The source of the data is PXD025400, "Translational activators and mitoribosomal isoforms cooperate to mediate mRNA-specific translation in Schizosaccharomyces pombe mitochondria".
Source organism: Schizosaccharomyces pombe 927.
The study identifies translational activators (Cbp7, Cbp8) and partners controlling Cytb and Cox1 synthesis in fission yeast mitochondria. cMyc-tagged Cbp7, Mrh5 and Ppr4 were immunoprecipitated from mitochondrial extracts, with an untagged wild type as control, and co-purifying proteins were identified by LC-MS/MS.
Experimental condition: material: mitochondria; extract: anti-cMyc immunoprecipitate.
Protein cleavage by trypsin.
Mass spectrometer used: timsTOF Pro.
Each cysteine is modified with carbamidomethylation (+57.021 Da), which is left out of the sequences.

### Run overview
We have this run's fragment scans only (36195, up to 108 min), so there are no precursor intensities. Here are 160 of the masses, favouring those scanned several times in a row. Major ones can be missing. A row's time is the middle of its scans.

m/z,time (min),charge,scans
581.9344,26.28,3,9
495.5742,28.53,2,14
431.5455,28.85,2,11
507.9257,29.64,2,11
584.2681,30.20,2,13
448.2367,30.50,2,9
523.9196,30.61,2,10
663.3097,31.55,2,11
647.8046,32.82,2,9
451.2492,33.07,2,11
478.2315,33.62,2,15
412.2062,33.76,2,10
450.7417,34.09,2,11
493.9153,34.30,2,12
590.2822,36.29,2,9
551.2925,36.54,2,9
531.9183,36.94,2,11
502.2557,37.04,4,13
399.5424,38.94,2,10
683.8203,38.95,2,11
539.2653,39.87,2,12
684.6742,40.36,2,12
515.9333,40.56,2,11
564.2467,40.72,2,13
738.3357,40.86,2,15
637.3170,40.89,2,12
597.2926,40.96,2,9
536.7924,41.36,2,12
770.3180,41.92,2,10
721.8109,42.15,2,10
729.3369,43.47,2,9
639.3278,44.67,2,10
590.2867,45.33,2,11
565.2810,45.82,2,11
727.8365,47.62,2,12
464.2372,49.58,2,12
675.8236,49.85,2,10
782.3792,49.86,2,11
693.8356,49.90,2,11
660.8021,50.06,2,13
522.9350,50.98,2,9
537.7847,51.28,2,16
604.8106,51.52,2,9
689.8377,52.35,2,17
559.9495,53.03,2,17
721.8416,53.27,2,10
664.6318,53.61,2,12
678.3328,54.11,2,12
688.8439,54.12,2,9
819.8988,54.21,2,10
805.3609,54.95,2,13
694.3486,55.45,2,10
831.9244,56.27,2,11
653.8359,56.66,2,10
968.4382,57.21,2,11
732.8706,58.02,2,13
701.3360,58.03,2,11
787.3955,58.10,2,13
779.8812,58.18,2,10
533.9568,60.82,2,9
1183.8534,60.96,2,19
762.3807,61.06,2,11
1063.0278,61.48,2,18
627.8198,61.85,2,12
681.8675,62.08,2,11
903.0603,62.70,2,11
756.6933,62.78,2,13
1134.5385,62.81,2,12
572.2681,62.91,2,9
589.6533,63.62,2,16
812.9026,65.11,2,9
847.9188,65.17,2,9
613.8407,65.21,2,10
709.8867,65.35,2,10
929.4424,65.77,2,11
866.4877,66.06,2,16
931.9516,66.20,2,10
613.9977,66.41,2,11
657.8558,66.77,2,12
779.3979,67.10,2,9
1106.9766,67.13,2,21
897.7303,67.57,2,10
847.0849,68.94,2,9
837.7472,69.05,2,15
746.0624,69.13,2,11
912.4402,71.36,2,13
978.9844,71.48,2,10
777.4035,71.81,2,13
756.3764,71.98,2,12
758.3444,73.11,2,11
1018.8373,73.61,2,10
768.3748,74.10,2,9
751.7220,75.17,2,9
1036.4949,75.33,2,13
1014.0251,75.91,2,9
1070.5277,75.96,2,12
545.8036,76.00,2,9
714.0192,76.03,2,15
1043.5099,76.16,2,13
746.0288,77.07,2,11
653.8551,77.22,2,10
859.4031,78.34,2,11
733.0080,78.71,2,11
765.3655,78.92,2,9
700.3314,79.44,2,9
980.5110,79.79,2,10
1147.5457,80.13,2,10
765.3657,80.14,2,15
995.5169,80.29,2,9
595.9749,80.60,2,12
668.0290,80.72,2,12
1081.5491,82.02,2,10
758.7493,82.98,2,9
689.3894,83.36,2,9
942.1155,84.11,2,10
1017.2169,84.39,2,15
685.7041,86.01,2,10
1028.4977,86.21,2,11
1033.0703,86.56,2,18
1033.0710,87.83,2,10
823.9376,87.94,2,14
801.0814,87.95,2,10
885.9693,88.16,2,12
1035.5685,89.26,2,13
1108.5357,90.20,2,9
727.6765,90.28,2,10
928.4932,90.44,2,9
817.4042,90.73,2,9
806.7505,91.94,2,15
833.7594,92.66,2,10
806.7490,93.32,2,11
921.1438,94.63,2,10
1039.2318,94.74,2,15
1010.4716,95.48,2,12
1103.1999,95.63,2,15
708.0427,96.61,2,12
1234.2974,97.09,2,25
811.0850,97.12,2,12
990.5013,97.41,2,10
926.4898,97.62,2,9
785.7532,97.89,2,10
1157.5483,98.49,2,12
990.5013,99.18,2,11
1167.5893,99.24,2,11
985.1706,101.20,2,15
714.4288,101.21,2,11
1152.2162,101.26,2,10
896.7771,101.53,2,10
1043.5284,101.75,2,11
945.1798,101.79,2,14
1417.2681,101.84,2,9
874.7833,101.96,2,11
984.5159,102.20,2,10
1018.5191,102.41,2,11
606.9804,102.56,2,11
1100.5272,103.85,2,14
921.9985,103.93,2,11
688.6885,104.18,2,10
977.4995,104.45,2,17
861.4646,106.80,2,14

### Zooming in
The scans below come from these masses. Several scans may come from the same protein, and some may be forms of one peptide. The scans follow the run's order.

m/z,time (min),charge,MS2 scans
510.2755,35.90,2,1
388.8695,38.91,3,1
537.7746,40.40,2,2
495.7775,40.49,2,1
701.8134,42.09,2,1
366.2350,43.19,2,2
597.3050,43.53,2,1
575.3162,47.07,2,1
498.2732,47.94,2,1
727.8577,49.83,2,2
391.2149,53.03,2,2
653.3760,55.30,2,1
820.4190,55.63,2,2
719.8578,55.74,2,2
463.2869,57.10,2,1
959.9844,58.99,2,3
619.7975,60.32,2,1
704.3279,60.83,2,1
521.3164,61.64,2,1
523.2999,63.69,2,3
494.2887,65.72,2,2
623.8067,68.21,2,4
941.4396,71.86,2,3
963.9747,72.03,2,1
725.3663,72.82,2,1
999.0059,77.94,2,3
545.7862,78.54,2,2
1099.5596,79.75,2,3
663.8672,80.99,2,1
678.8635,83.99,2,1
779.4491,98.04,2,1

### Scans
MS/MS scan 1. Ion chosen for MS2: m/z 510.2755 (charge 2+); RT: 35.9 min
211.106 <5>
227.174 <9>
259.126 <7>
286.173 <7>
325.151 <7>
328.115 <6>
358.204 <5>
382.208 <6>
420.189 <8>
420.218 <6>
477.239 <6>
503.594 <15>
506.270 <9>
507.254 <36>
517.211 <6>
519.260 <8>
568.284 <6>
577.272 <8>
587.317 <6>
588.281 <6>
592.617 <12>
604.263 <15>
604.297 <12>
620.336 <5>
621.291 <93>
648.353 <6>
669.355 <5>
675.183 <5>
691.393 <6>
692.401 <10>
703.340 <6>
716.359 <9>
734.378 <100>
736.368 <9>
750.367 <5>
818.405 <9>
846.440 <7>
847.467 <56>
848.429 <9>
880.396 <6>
Annotated peaks: 420.22 [y4], 507.25 [y5], 621.29 [y6], 734.38 [y7], 847.47 [y8], 286.17 [b3], 604.26 [y6-NH3], 716.36 [y7-H2O], 227.17 [int. IL]
Interpretation: TAILNSTGSR 99%

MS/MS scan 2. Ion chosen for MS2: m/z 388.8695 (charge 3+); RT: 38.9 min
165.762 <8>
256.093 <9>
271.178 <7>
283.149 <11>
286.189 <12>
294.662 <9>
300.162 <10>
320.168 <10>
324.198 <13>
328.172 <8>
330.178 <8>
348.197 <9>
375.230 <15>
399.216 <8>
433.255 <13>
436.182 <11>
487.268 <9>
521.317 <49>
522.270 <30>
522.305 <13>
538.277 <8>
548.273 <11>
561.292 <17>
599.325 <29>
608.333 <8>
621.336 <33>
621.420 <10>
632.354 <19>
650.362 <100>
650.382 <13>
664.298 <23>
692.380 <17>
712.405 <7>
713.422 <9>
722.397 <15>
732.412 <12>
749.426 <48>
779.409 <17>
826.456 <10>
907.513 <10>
Annotated peaks: 521.32 [y4], 650.36 [y5], 749.43 [y6], 907.51 [y8], 286.19 [y2-NH3], 433.26 [y3-NH3], 632.35 [y5-H2O], 732.41 [y6-NH3], 538.28 [y10-H2O^2]
Interpretation: ADASAVEAFRK 90%

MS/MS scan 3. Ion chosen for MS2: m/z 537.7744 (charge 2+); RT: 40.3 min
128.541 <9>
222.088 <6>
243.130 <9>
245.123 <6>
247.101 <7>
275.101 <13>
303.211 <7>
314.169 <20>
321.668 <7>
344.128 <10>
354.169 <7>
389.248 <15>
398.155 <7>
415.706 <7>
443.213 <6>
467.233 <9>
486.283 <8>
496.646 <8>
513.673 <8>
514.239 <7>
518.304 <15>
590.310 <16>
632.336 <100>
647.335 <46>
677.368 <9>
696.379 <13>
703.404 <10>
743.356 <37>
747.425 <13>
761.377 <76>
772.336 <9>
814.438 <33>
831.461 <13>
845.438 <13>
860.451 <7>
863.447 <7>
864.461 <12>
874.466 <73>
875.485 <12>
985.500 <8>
Annotated peaks: 389.25 [y3], 632.34 [y5], 761.38 [y6], 874.47 [y7], 314.17 [b3], 443.21 [b4], 743.36 [y6-H2O], 985.50 [y8-H2O]
Interpretation: AEIENETLR 98%

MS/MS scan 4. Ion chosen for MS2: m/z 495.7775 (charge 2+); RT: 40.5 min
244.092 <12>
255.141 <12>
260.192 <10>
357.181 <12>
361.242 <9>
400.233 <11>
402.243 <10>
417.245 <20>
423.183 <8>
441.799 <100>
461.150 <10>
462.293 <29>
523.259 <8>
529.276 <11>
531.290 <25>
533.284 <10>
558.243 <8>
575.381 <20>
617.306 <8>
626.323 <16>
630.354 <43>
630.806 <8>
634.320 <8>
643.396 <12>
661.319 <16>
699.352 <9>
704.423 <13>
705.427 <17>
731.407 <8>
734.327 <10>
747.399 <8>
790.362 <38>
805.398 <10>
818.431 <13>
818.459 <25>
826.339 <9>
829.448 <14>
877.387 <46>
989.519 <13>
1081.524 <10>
Annotated peaks: 260.19 [y2], 361.24 [y3], 462.29 [y4], 575.38 [y5], 704.42 [y6], 818.46 [y7]
Interpretation: ATNEITTLK 99%
Apparently also in the isolation window: LSEEDIER, 2+, precursor 495.74. Ions: 417.25 [y3], 661.32 [y5], 790.36 [y6], 877.39 [y7]

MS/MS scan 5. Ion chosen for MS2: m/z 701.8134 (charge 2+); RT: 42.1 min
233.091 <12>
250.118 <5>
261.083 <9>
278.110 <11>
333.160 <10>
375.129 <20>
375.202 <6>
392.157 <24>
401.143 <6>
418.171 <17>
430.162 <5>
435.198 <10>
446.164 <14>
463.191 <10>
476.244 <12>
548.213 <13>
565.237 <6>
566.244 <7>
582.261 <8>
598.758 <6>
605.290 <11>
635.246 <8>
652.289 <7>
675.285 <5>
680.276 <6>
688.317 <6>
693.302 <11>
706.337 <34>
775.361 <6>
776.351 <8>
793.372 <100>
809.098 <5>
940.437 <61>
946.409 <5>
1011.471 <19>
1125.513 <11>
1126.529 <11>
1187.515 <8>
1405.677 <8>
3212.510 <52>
Annotated peaks: 375.20 [y3], 476.24 [y4], 605.29 [y5], 706.34 [y6], 793.37 [y7], 940.44 [y8], 1011.47 [y9], 1125.51 [y10], 278.11 [b2], 392.16 [b3], 463.19 [b4], 688.32 [y6-H2O], 775.36 [y7-H2O], 776.35 [y7-NH3], 261.08 [b2-NH3], 375.13 [b3-NH3], 446.16 [b4-NH3], 680.28 [b6-NH3], 250.12 [a2], 435.20 [a4], 693.30 [parent-NH3^2]
Interpretation: YNNAFSTETAER 99%

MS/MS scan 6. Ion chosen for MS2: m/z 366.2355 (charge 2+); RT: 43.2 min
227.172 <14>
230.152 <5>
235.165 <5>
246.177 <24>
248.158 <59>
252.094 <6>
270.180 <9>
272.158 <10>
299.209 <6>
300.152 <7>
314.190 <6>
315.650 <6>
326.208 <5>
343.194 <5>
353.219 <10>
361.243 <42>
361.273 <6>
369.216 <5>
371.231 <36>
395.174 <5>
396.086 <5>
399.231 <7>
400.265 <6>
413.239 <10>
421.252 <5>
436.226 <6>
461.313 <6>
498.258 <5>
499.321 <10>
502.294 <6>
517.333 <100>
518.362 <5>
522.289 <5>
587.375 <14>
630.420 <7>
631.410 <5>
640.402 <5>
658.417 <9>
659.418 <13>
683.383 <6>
Annotated peaks: 248.16 [y2], 361.24 [y3], 517.33 [y5], 630.42 [y6], 272.16 [b3], 371.23 [b4], 230.15 [y2-H2O], 499.32 [y5-H2O], 353.22 [b4-H2O], 270.18 [int. IGV]
Interpretation: TIGVLTK 98%

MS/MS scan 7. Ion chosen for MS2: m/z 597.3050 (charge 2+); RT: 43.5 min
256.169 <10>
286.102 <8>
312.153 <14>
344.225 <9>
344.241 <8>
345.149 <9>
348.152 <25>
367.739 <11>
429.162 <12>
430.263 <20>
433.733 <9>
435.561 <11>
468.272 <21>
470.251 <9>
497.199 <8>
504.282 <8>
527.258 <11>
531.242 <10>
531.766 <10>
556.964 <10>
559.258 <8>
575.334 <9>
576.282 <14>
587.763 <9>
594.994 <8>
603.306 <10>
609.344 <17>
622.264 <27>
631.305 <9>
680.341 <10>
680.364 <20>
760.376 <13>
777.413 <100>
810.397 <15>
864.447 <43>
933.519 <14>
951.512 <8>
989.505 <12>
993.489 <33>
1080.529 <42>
Annotated peaks: 430.26 [y4], 680.36 [y6], 777.41 [y7], 864.45 [y8], 993.49 [y9], 1080.53 [y10], 760.38 [y7-NH3], 531.77 [y10-H2O^2], 312.15 [b3-H2O], 631.31 [int. PSYSPV]
Interpretation: ISESPSYSPVK 99%

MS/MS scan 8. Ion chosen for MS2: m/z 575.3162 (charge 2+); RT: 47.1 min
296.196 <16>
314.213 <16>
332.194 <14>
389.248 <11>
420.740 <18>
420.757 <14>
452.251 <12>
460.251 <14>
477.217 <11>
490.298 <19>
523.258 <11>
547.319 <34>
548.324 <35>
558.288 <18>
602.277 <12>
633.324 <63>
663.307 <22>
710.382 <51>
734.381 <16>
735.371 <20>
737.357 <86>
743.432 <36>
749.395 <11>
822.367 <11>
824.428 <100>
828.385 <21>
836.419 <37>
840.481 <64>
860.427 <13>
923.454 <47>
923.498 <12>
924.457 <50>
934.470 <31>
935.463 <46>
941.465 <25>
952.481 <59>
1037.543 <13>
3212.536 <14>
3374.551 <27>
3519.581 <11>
Annotated peaks: 332.19 [y3], 460.25 [y4], 737.36 [y6], 836.42 [y7], 923.45 [y8], 314.21 [b3], 296.20 [b3-H2O], 924.46 [y8 iso1]
Interpretation: LLSVYNQANK 99%

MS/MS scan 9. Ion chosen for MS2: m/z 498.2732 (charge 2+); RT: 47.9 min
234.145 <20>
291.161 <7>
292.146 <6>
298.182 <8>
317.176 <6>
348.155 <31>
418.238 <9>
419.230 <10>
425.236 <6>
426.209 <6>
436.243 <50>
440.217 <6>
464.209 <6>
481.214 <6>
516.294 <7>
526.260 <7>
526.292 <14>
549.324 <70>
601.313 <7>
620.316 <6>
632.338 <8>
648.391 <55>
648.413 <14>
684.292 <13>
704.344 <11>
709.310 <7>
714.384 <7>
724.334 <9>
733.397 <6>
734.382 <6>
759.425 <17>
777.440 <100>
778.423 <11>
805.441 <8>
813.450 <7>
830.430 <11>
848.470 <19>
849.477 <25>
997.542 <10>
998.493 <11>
Annotated peaks: 234.15 [y2], 436.24 [y4], 549.32 [y5], 648.39 [y6], 777.44 [y7], 848.47 [y8], 348.16 [b3], 759.43 [y7-H2O]
Interpretation: FAEVITTSK 99%

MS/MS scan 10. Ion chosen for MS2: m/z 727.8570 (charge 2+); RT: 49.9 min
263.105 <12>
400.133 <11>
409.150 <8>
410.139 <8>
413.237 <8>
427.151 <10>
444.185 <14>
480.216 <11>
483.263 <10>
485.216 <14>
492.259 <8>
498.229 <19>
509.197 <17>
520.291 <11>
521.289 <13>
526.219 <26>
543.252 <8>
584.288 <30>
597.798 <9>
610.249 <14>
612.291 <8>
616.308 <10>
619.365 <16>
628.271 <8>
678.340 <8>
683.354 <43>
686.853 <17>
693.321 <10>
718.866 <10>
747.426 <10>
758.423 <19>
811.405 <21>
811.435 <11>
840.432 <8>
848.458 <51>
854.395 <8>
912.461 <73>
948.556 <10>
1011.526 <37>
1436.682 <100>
Annotated peaks: 485.22 [y3], 584.29 [y4], 683.35 [y5], 811.41 [y6], 912.46 [y7], 1011.53 [y8], 444.19 [b4], 543.25 [b5], 520.29 [y4-CH4SO], 848.46 [y7-CH4SO], 597.80 [y10-H2O^2], 427.15 [b4-NH3], 526.22 [b5-NH3], 854.40 [b8-NH3]
Interpretation: QNSNVTQVVM(ox)YR 99%

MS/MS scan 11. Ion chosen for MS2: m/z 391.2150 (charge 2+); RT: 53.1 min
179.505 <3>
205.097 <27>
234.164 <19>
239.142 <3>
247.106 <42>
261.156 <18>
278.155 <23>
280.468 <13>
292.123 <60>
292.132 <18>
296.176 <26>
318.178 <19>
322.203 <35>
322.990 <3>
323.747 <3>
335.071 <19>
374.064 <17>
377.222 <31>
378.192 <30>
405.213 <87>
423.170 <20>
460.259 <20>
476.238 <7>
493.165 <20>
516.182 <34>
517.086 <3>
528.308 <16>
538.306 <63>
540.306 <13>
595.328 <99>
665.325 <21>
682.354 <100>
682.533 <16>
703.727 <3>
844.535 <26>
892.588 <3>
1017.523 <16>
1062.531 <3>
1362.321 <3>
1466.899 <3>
Annotated peaks: 278.16 [y2], 538.31 [y4], 595.33 [y5], 682.35 [y6], 665.33 [y6-NH3], 405.21 [int. SGFL]
Interpretation: VSGFLMK 75%

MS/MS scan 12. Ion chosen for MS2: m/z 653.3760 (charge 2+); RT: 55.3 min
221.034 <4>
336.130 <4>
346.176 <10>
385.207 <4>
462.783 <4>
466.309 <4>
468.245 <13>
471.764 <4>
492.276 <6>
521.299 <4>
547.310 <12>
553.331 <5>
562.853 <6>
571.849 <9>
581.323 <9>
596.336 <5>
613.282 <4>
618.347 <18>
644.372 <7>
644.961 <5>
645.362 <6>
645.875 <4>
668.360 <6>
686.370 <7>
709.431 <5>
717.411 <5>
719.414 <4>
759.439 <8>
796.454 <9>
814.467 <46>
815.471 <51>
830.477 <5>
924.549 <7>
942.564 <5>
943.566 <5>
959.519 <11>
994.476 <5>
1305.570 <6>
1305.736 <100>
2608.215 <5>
Annotated peaks: 547.31 [y5], 618.35 [y6], 717.41 [y7], 814.47 [y8], 942.56 [y9], 571.85 [y11^2], 492.28 [b4], 759.44 [b7], 830.48 [b8], 959.52 [b9], 796.45 [y8-H2O], 924.55 [y9-H2O], 462.78 [y9-H2O^2], 346.18 [b3-H2O], 644.37 [parent-H2O^2], 1305.74 [parent], 385.21 [int. AAEL], 468.25 [int. PVAAE], 943.57 [y9 iso1]
Interpretation: YSLKPVAAELSK 99%

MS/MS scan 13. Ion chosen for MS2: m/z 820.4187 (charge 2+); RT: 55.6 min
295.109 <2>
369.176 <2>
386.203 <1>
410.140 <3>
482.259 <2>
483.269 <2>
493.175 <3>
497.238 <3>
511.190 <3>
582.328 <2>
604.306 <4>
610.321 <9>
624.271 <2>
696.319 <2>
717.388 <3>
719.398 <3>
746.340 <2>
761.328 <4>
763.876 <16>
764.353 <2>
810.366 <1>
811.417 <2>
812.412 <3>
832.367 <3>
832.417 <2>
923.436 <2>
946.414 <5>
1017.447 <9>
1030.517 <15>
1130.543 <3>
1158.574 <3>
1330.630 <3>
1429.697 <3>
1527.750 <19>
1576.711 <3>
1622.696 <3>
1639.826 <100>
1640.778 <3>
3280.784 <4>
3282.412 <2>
Annotated peaks: 604.31 [y5], 717.39 [y6], 832.42 [y7], 1030.52 [y9], 1158.57 [y10], 1330.63 [y12], 1429.70 [y13], 763.88 [y14^2], 482.26 [b5], 610.32 [b6], 582.33 [a6], 811.42 [parent-H2O^2], 1639.83 [parent], 369.18 [int. PVGD], 497.24 [int. PVGDQ]
Interpretation: IPVGDQPTDIEAQTR 99%
Apparently also in the isolation window: M(ox)FDTLANASDDEAPK, 2+, precursor 820.86. Ions: 295.11 [b2], 410.14 [b3], 511.19 [b4], 624.27 [b5], 761.33 [y7], 832.37 [y8], 946.41 [y9], 1017.45 [y10]

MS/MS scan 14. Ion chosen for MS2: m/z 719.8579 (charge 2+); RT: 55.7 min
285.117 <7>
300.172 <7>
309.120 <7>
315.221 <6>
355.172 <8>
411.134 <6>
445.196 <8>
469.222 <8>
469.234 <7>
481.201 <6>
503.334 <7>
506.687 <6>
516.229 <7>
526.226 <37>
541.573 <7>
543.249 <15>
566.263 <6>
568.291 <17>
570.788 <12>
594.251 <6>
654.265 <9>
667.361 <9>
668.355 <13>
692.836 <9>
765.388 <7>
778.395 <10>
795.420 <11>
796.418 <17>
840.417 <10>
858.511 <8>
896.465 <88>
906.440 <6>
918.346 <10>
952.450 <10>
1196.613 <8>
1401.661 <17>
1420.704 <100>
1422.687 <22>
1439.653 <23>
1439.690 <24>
Relative to scan 10, the neutral mass is about 16.00 Da lighter. Recurring here: that scan's b5. Shifted by that mass: scan 10's y3 to 469.22, y4 to 568.29, y5 to 667.36, y6 to 795.42, y7 to 896.47.
Annotated peaks: 469.22 [y3], 568.29 [y4], 667.36 [y5], 795.42 [y6], 896.47 [y7], 1196.61 [y10], 543.25 [b5], 778.40 [y6-NH3], 526.23 [b5-NH3]
Interpretation: QNSNVTQVVMYR 99%

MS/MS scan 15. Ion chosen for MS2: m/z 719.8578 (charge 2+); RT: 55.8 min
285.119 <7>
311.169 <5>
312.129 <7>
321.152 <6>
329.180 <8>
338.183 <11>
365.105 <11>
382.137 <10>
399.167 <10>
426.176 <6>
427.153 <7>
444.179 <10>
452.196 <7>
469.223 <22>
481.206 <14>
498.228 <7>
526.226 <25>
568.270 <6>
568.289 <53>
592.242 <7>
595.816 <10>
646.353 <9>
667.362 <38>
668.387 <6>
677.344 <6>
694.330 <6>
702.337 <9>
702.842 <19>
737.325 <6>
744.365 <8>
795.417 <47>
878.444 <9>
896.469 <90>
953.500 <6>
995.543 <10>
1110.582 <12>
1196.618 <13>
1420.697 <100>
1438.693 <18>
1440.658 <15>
The same precursor as scan 14 and at about the same time. Recurring here: scan 14's y3, y4, y5, y6, y7 and y10.
Annotated peaks: 338.18 [y2], 469.22 [y3], 568.29 [y4], 667.36 [y5], 795.42 [y6], 896.47 [y7], 995.54 [y8], 1196.62 [y10], 444.18 [b4], 321.15 [y2-NH3], 452.20 [y3-NH3], 878.44 [y7-H2O], 312.13 [b3-H2O], 426.18 [b4-H2O], 427.15 [b4-NH3], 526.23 [b5-NH3], 329.18 [int. VTQ]
Interpretation: QNSNVTQVVMYR 99%

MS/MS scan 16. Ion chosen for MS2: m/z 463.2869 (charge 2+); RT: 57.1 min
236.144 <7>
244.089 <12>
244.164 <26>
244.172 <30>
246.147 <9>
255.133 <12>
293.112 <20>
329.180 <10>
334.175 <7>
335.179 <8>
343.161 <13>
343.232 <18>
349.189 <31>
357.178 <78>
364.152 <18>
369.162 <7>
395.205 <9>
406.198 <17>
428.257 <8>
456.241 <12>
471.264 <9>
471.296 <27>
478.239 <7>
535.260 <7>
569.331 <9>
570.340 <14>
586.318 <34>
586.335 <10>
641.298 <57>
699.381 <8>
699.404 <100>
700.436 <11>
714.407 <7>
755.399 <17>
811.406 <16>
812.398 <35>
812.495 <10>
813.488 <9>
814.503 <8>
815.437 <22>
Annotated peaks: 244.16 [y2], 343.23 [y3], 471.30 [y4], 586.32 [y5], 699.40 [y6], 812.50 [y7], 343.16 [int. DQV], 357.18 [int. IDQ], 456.24 [int. IDQV]
Interpretation: IIIDQVPK 99%

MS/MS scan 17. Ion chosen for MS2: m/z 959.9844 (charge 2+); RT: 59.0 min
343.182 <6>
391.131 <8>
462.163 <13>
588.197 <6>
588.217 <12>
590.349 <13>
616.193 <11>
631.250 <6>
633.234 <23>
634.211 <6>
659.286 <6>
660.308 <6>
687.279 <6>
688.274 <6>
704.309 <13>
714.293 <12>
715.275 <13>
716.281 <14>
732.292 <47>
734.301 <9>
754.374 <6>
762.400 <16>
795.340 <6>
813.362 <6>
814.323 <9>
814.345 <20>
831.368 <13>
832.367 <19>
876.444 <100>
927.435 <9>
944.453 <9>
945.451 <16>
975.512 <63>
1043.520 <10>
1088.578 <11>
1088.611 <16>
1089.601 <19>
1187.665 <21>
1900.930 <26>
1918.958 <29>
Annotated peaks: 590.35 [y6], 762.40 [y8], 876.44 [y10], 975.51 [y11], 1187.67 [y13], 391.13 [b3], 462.16 [b4], 633.23 [b6], 831.37 [b8], 944.45 [b9], 1043.52 [b10], 714.29 [b7-H2O], 715.28 [b7-NH3], 813.36 [b8-H2O], 814.35 [b8-NH3], 1918.96 [parent]
Interpretation: TCEAGNVVIVGGGDTATVAK 90%

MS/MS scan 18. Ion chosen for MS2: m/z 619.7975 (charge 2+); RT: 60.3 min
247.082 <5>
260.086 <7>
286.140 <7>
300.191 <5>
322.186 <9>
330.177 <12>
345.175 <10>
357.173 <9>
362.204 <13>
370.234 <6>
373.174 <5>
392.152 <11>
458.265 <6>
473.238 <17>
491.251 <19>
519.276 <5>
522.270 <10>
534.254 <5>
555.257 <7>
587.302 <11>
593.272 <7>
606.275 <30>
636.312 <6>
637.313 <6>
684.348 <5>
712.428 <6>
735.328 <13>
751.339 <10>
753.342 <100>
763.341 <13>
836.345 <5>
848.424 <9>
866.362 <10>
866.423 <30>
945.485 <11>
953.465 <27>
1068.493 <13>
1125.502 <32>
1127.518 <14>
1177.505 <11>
Annotated peaks: 362.20 [y4], 491.25 [y5], 606.28 [y6], 753.34 [y7], 866.42 [y8], 953.47 [y9], 1068.49 [y10], 1125.50 [y11], 286.14 [b3], 373.17 [b4], 345.18 [y4-NH3], 473.24 [y5-H2O], 735.33 [y7-H2O], 848.42 [y8-H2O], 260.09 [int. GDS]
Interpretation: IGDSLFDEAGSK 99%

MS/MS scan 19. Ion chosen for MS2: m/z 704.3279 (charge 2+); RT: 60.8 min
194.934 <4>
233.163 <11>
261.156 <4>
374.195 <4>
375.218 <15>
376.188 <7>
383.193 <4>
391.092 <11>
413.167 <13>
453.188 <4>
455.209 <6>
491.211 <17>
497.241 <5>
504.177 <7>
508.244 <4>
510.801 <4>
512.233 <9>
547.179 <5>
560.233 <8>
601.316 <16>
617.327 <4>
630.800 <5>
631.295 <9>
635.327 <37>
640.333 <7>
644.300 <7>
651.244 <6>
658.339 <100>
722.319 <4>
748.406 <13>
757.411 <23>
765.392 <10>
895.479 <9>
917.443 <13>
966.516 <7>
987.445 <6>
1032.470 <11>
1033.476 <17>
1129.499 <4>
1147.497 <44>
Annotated peaks: 375.22 [y3], 601.32 [y5], 658.34 [y6], 757.41 [y7], 917.44 [y8], 1032.47 [y9], 1147.50 [y10], 630.80 [y11^2], 261.16 [b2], 376.19 [b3], 491.21 [b4], 651.24 [b5], 640.33 [y6-H2O], 1129.50 [y10-H2O], 233.16 [a2], 383.19 [int. VGPE], 391.09 [int. DDC], 504.18 [int. LDDC]
Interpretation: FLDDCVGPEVEK 99%

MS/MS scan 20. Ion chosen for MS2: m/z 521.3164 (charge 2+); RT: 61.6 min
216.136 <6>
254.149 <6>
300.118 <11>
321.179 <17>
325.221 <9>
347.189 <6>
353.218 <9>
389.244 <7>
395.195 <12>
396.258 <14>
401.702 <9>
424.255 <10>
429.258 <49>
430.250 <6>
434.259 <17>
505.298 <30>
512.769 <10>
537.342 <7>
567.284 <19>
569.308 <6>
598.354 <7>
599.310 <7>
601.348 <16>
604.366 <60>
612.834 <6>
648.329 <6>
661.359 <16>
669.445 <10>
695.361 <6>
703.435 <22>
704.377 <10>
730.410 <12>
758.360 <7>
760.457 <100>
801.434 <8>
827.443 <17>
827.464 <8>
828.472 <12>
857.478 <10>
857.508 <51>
Annotated peaks: 321.18 [y3], 434.26 [y4], 505.30 [y5], 604.37 [y6], 703.44 [y7], 760.46 [y8], 857.51 [y9], 429.26 [y9^2], 537.34 [b6], 216.14 [y2-H2O], 254.15 [int. PGV], 353.22 [int. PGVV], 424.26 [int. PGVVA]
Interpretation: ALPGVVALSSK 99%

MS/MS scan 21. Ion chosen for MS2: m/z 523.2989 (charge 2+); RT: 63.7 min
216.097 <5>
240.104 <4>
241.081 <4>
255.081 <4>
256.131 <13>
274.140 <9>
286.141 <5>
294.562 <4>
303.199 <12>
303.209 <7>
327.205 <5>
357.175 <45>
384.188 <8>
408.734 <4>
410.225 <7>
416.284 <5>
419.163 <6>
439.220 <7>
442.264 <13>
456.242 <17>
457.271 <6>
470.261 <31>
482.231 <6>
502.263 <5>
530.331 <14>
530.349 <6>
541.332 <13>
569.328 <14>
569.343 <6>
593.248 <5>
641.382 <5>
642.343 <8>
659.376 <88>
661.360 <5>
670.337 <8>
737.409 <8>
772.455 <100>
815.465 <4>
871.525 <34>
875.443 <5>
Annotated peaks: 303.20 [y3], 416.28 [y4], 530.33 [y5], 659.38 [y6], 772.46 [y7], 871.53 [y8], 274.14 [b3], 642.34 [y6-NH3], 256.13 [b3-H2O], 327.21 [int. NIV], 357.18 [int. LEN], 456.24 [int. VLEN], 470.26 [int. LENI]
Interpretation: SSVLENIVGK 99%

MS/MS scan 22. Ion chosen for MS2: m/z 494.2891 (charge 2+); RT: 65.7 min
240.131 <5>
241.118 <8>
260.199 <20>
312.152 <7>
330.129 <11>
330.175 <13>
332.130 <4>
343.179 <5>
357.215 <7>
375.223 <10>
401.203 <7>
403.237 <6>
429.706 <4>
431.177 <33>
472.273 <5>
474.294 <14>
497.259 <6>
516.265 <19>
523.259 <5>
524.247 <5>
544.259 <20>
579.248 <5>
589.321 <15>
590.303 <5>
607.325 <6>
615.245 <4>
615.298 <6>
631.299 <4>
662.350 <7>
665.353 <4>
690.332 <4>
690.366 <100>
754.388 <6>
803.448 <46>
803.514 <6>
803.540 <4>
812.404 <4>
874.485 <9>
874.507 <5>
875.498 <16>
Annotated peaks: 260.20 [y2], 375.22 [y3], 474.29 [y4], 589.32 [y5], 690.37 [y6], 803.45 [y7], 874.49 [y8], 357.22 [y3-H2O], 330.13 [int. DVD], 401.20 [int. AITD], 431.18 [int. TDVD]
Interpretation: LAITDVDLK 99%

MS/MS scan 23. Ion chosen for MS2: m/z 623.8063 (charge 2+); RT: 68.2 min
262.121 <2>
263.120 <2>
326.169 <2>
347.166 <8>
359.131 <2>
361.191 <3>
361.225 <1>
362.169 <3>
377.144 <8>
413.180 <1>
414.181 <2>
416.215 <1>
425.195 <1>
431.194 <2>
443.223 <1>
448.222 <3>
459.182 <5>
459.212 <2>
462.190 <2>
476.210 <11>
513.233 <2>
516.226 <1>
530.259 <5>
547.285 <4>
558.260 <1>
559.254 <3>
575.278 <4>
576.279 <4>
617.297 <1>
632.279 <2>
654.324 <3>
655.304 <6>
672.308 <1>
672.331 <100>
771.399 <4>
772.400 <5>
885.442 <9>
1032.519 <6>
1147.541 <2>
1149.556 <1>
Annotated peaks: 347.17 [y3], 462.19 [y4], 771.40 [y7], 885.44 [y8], 443.22 [y8^2], 1032.52 [y9], 1147.54 [y10], 362.17 [b3], 476.21 [b4], 575.28 [b5], 672.33 [b6], 459.18 [b4-NH3], 558.26 [b5-NH3], 654.32 [b6-H2O], 655.30 [b6-NH3], 547.29 [a5], 326.17 [int. PLD], 377.14 [int. DFN]
Interpretation: VDFNVPLDGDR 99%

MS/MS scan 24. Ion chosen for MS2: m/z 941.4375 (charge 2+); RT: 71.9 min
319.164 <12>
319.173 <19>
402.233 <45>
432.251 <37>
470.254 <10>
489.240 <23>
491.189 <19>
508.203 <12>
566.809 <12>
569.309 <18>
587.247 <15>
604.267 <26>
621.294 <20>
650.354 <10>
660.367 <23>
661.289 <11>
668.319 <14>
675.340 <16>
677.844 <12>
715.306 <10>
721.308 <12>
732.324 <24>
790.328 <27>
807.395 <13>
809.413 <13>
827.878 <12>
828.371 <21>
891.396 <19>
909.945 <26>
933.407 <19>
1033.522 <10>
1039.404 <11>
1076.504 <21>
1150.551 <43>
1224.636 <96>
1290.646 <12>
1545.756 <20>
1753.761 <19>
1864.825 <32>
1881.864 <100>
Annotated peaks: 319.17 [y3], 432.25 [y4], 660.37 [y6], 807.40 [y7], 1150.55 [y11], 489.24 [b4], 604.27 [b5], 732.32 [b6], 1076.50 [y10-NH3], 715.31 [b6-NH3], 1881.86 [parent]
Interpretation: LDLM(ox)DQGTNAM(ox)DILSGR 90%

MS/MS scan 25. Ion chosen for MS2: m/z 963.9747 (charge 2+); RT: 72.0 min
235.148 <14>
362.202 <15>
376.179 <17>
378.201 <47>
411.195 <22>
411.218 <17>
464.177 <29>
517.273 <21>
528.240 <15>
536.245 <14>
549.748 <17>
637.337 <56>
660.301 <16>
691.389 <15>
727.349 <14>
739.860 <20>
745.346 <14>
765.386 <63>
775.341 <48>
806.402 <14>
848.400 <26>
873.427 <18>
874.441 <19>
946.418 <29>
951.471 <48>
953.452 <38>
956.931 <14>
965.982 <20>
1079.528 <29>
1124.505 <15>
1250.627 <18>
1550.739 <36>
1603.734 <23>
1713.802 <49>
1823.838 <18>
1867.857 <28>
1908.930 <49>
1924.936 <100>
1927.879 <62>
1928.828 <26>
Annotated peaks: 362.20 [y3], 637.34 [y5], 765.39 [y6], 951.47 [y7], 1079.53 [y8], 739.86 [y12^2], 378.20 [b3], 848.40 [b8], 660.30 [b6-H2O], 464.18 [int. YAND]
Interpretation: TIYANDGLQWQQFQSK 90%

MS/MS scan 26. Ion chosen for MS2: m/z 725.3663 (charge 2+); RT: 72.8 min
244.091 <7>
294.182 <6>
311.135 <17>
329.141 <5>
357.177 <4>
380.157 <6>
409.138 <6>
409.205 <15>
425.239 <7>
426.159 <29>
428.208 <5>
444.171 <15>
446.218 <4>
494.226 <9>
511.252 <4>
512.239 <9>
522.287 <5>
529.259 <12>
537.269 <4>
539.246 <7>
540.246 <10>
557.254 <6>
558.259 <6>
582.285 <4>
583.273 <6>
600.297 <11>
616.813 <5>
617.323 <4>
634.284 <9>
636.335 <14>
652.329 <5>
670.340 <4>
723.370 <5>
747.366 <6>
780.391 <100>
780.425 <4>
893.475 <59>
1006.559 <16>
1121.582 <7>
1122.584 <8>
Annotated peaks: 294.18 [y2], 409.21 [y3], 522.29 [y4], 636.34 [y5], 723.37 [y6], 780.39 [y7], 893.48 [y8], 1006.56 [y9], 1121.58 [y10], 329.14 [b3], 444.17 [b4], 557.25 [b5], 670.34 [b6], 616.81 [y11-NH3^2], 311.14 [b3-H2O], 426.16 [b4-H2O], 539.25 [b5-H2O], 652.33 [b6-H2O], 529.26 [a5], 244.09 [int. QD], 357.18 [int. QDL], 1122.58 [y10 iso1]
Interpretation: EAQDLLGSNIDFK 99%

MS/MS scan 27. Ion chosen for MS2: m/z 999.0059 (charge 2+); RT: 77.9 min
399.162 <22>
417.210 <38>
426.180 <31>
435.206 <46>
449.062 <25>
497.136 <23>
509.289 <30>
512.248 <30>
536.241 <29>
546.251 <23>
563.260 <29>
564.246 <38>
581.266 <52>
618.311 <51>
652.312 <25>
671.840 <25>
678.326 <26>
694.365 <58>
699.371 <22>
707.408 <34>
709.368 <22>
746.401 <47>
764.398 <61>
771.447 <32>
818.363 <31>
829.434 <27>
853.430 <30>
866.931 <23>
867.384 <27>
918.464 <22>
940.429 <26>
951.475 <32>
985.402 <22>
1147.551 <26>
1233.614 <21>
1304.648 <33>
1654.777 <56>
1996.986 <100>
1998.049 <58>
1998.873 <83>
Annotated peaks: 746.40 [y7], 581.27 [b5], 694.37 [b6], 563.26 [b5-H2O], 564.25 [b5-NH3], 1233.61 [b12-H2O], 1996.99 [parent]
Interpretation: FANTFIASIDGNSSNIPTK 60%

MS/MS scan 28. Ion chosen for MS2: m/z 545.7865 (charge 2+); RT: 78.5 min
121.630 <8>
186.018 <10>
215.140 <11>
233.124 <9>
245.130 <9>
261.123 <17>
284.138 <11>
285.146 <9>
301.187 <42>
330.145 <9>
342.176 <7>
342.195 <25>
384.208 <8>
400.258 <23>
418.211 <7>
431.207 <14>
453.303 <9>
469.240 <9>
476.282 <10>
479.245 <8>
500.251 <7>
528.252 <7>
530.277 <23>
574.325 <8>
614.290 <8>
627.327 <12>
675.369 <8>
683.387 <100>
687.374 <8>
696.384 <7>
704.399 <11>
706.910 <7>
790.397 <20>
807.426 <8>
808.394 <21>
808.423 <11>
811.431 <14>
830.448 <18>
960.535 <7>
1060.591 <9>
Annotated peaks: 301.19 [y3], 400.26 [y4], 683.39 [y6], 342.20 [y6^2], 830.45 [y7], 261.12 [b2], 790.40 [b6], 233.12 [a2], 245.13 [int. PF], 284.14 [int. PW], 431.21 [int. FPW], 530.28 [int. FPWV], 627.33 [int. PFPWV]
Interpretation: YPFPWVPGK 99%

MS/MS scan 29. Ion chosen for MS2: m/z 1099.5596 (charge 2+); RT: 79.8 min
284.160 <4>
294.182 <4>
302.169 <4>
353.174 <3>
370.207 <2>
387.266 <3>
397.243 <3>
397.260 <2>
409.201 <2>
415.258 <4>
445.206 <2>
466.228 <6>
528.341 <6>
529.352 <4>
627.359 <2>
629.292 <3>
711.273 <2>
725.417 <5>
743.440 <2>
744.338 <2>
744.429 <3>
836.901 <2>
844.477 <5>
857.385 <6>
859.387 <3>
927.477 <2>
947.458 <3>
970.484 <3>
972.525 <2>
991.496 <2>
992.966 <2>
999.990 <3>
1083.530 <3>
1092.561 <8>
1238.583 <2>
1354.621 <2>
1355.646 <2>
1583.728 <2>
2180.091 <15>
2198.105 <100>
Annotated peaks: 294.18 [y2], 409.20 [y3], 466.23 [y4], 629.29 [y5], 857.39 [y7], 1354.62 [y11], 1583.73 [y13], 302.17 [b3], 415.26 [b4], 528.34 [b5], 743.44 [b7], 844.48 [b8], 972.53 [b9], 284.16 [b3-H2O], 397.24 [b4-H2O], 725.42 [b7-H2O], 2198.11 [parent], 370.21 [int. QQL], 445.21 [int. SQTQ]
Interpretation: LSTLISQTQQQLNNYGDFK 99%

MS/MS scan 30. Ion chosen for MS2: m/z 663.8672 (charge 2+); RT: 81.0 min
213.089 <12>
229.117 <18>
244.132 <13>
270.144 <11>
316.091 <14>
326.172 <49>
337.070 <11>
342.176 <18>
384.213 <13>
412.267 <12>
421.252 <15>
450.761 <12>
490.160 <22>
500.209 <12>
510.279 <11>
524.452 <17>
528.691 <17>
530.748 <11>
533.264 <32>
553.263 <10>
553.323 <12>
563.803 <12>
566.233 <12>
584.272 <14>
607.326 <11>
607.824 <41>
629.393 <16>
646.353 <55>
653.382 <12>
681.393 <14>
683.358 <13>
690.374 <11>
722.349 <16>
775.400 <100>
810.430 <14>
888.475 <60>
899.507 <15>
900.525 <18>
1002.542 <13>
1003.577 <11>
Annotated peaks: 533.26 [y5], 646.35 [y6], 775.40 [y7], 888.48 [y8], 607.33 [y11^2], 326.17 [b3], 681.39 [b6], 342.18 [y3-NH3], 421.25 [b4-H2O], 213.09 [int. PD], 229.12 [int. DL]
Interpretation: LPDLLELSSSPR 99%

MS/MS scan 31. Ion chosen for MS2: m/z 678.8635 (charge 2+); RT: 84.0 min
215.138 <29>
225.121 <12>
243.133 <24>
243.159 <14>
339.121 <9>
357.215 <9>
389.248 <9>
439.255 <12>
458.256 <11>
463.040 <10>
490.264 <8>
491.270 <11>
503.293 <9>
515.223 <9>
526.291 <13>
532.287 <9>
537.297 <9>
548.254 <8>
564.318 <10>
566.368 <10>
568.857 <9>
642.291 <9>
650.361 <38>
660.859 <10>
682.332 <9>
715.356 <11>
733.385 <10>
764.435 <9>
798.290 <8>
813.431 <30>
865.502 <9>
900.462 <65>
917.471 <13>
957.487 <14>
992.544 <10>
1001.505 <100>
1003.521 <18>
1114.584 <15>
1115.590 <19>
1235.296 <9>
Annotated peaks: 389.25 [y3], 503.29 [y4], 650.36 [y5], 813.43 [y6], 900.46 [y7], 1001.51 [y8], 1114.58 [y9], 243.13 [b2], 225.12 [b2-H2O], 439.26 [b4-H2O], 526.29 [b5-H2O], 215.14 [a2], 1115.59 [y9 iso1]
Interpretation: ELITSYFNLTR 99%

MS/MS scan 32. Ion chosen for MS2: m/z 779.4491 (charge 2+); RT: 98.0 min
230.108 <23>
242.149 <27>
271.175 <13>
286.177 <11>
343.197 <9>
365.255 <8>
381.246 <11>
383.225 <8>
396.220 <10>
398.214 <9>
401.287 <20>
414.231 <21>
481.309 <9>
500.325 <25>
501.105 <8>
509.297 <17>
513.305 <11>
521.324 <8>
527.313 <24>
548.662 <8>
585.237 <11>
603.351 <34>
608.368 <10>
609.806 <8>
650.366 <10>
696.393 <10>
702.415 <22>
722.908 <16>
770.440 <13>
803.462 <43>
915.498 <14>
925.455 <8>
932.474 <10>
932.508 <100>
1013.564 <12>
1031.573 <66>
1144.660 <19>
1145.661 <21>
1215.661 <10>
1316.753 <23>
Annotated peaks: 401.29 [y3], 603.35 [y5], 702.42 [y6], 803.46 [y7], 932.51 [y8], 1031.57 [y9], 1144.66 [y10], 1316.75 [y12], 722.91 [y13^2], 242.15 [b2], 343.20 [b3], 414.23 [b4], 527.31 [b5], 271.18 [y2-NH3], 1013.56 [y9-H2O], 650.37 [y12-NH3^2], 396.22 [b4-H2O], 608.37 [b6-H2O], 770.44 [parent-H2O^2], 286.18 [int. TAL], 1145.66 [y10 iso1]
Interpretation: LQTALVETVSDLLR 99%

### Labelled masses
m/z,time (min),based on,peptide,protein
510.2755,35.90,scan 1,TAILNSTGSR,dnm1
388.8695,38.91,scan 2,ADASAVEAFRK,pgk1
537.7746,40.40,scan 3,AEIENETLR,dnm1
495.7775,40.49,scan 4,ATNEITTLK,dnm1
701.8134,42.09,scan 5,YNNAFSTETAER,dnm1
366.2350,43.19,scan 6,TIGVLTK,dnm1 (or a close relative)
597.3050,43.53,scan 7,ISESPSYSPVK,trz2
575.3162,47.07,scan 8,LLSVYNQANK,dnm1
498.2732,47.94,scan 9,FAEVITTSK,pgk1
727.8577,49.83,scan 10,QNSNVTQVVM(ox)YR,coa1
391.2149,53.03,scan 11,VSGFLMK (uncertain),"pgk1, if the peptide is right"
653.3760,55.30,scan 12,YSLKPVAAELSK,pgk1
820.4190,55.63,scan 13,IPVGDQPTDIEAQTR,dnm1
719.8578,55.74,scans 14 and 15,QNSNVTQVVMYR,coa1
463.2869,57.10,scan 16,IIIDQVPK,dnm1
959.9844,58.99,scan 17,TCEAGNVVIVGGGDTATVAK,pgk1
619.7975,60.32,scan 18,IGDSLFDEAGSK,pgk1
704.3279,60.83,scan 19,FLDDCVGPEVEK,pgk1
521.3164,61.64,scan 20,ALPGVVALSSK,pgk1
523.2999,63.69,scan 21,SSVLENIVGK,dnm1
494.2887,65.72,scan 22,LAITDVDLK,pgk1
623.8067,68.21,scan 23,VDFNVPLDGDR,pgk1
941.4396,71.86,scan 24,LDLM(ox)DQGTNAM(ox)DILSGR,dnm1
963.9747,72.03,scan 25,TIYANDGLQWQQFQSK,trz2
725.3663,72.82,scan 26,EAQDLLGSNIDFK,coa1
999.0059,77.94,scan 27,FANTFIASIDGNSSNIPTK (uncertain),"dnm1, if the peptide is right"
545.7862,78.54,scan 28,YPFPWVPGK,coa1
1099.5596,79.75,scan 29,LSTLISQTQQQLNNYGDFK,dnm1
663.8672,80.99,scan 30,LPDLLELSSSPR,coa1
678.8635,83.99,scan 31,ELITSYFNLTR,dnm1
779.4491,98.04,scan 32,LQTALVETVSDLLR,dnm1

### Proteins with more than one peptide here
- Scans 1, 3, 4, 5, 6, 8, 13, 16, 21, 24, 29, 31 and 32: 13 peptides of Dynamin-related protein dnm1 (dnm1, Q09748). These scans cover residues 40-49, 133-141, 177-191, 234-257, 334-352, 424-433, 487-500, 587-595, 613-624, 699-709, 711-718 and 766-775 of its 781 residues. 1 of the peptides could also come from a close relative. Scan 27 may belong here too.
- Scans 2, 9, 12, 17, 18, 19, 20, 22 and 23: 9 peptides of Phosphoglycerate kinase (pgk1, O60101). These scans cover residues 7-15, 23-33, 75-86, 94-105, 140-150, 250-261, 321-329, 359-378 and 404-414 of its 414 residues. Scan 11 may belong here too.
- Scans 7 and 25: 2 peptides of Ribonuclease Z 2, mitochondrial (trz2, P87168). These scans cover residues 380-390 and 658-673 of its 678 residues.
- Scans 10, 14, 15, 26, 28 and 30: 4 peptides of Cytochrome c oxidase assembly factor 1 (coa1, O14320). These scans cover residues 111-122, 148-159 and 165-186 of its 249 residues.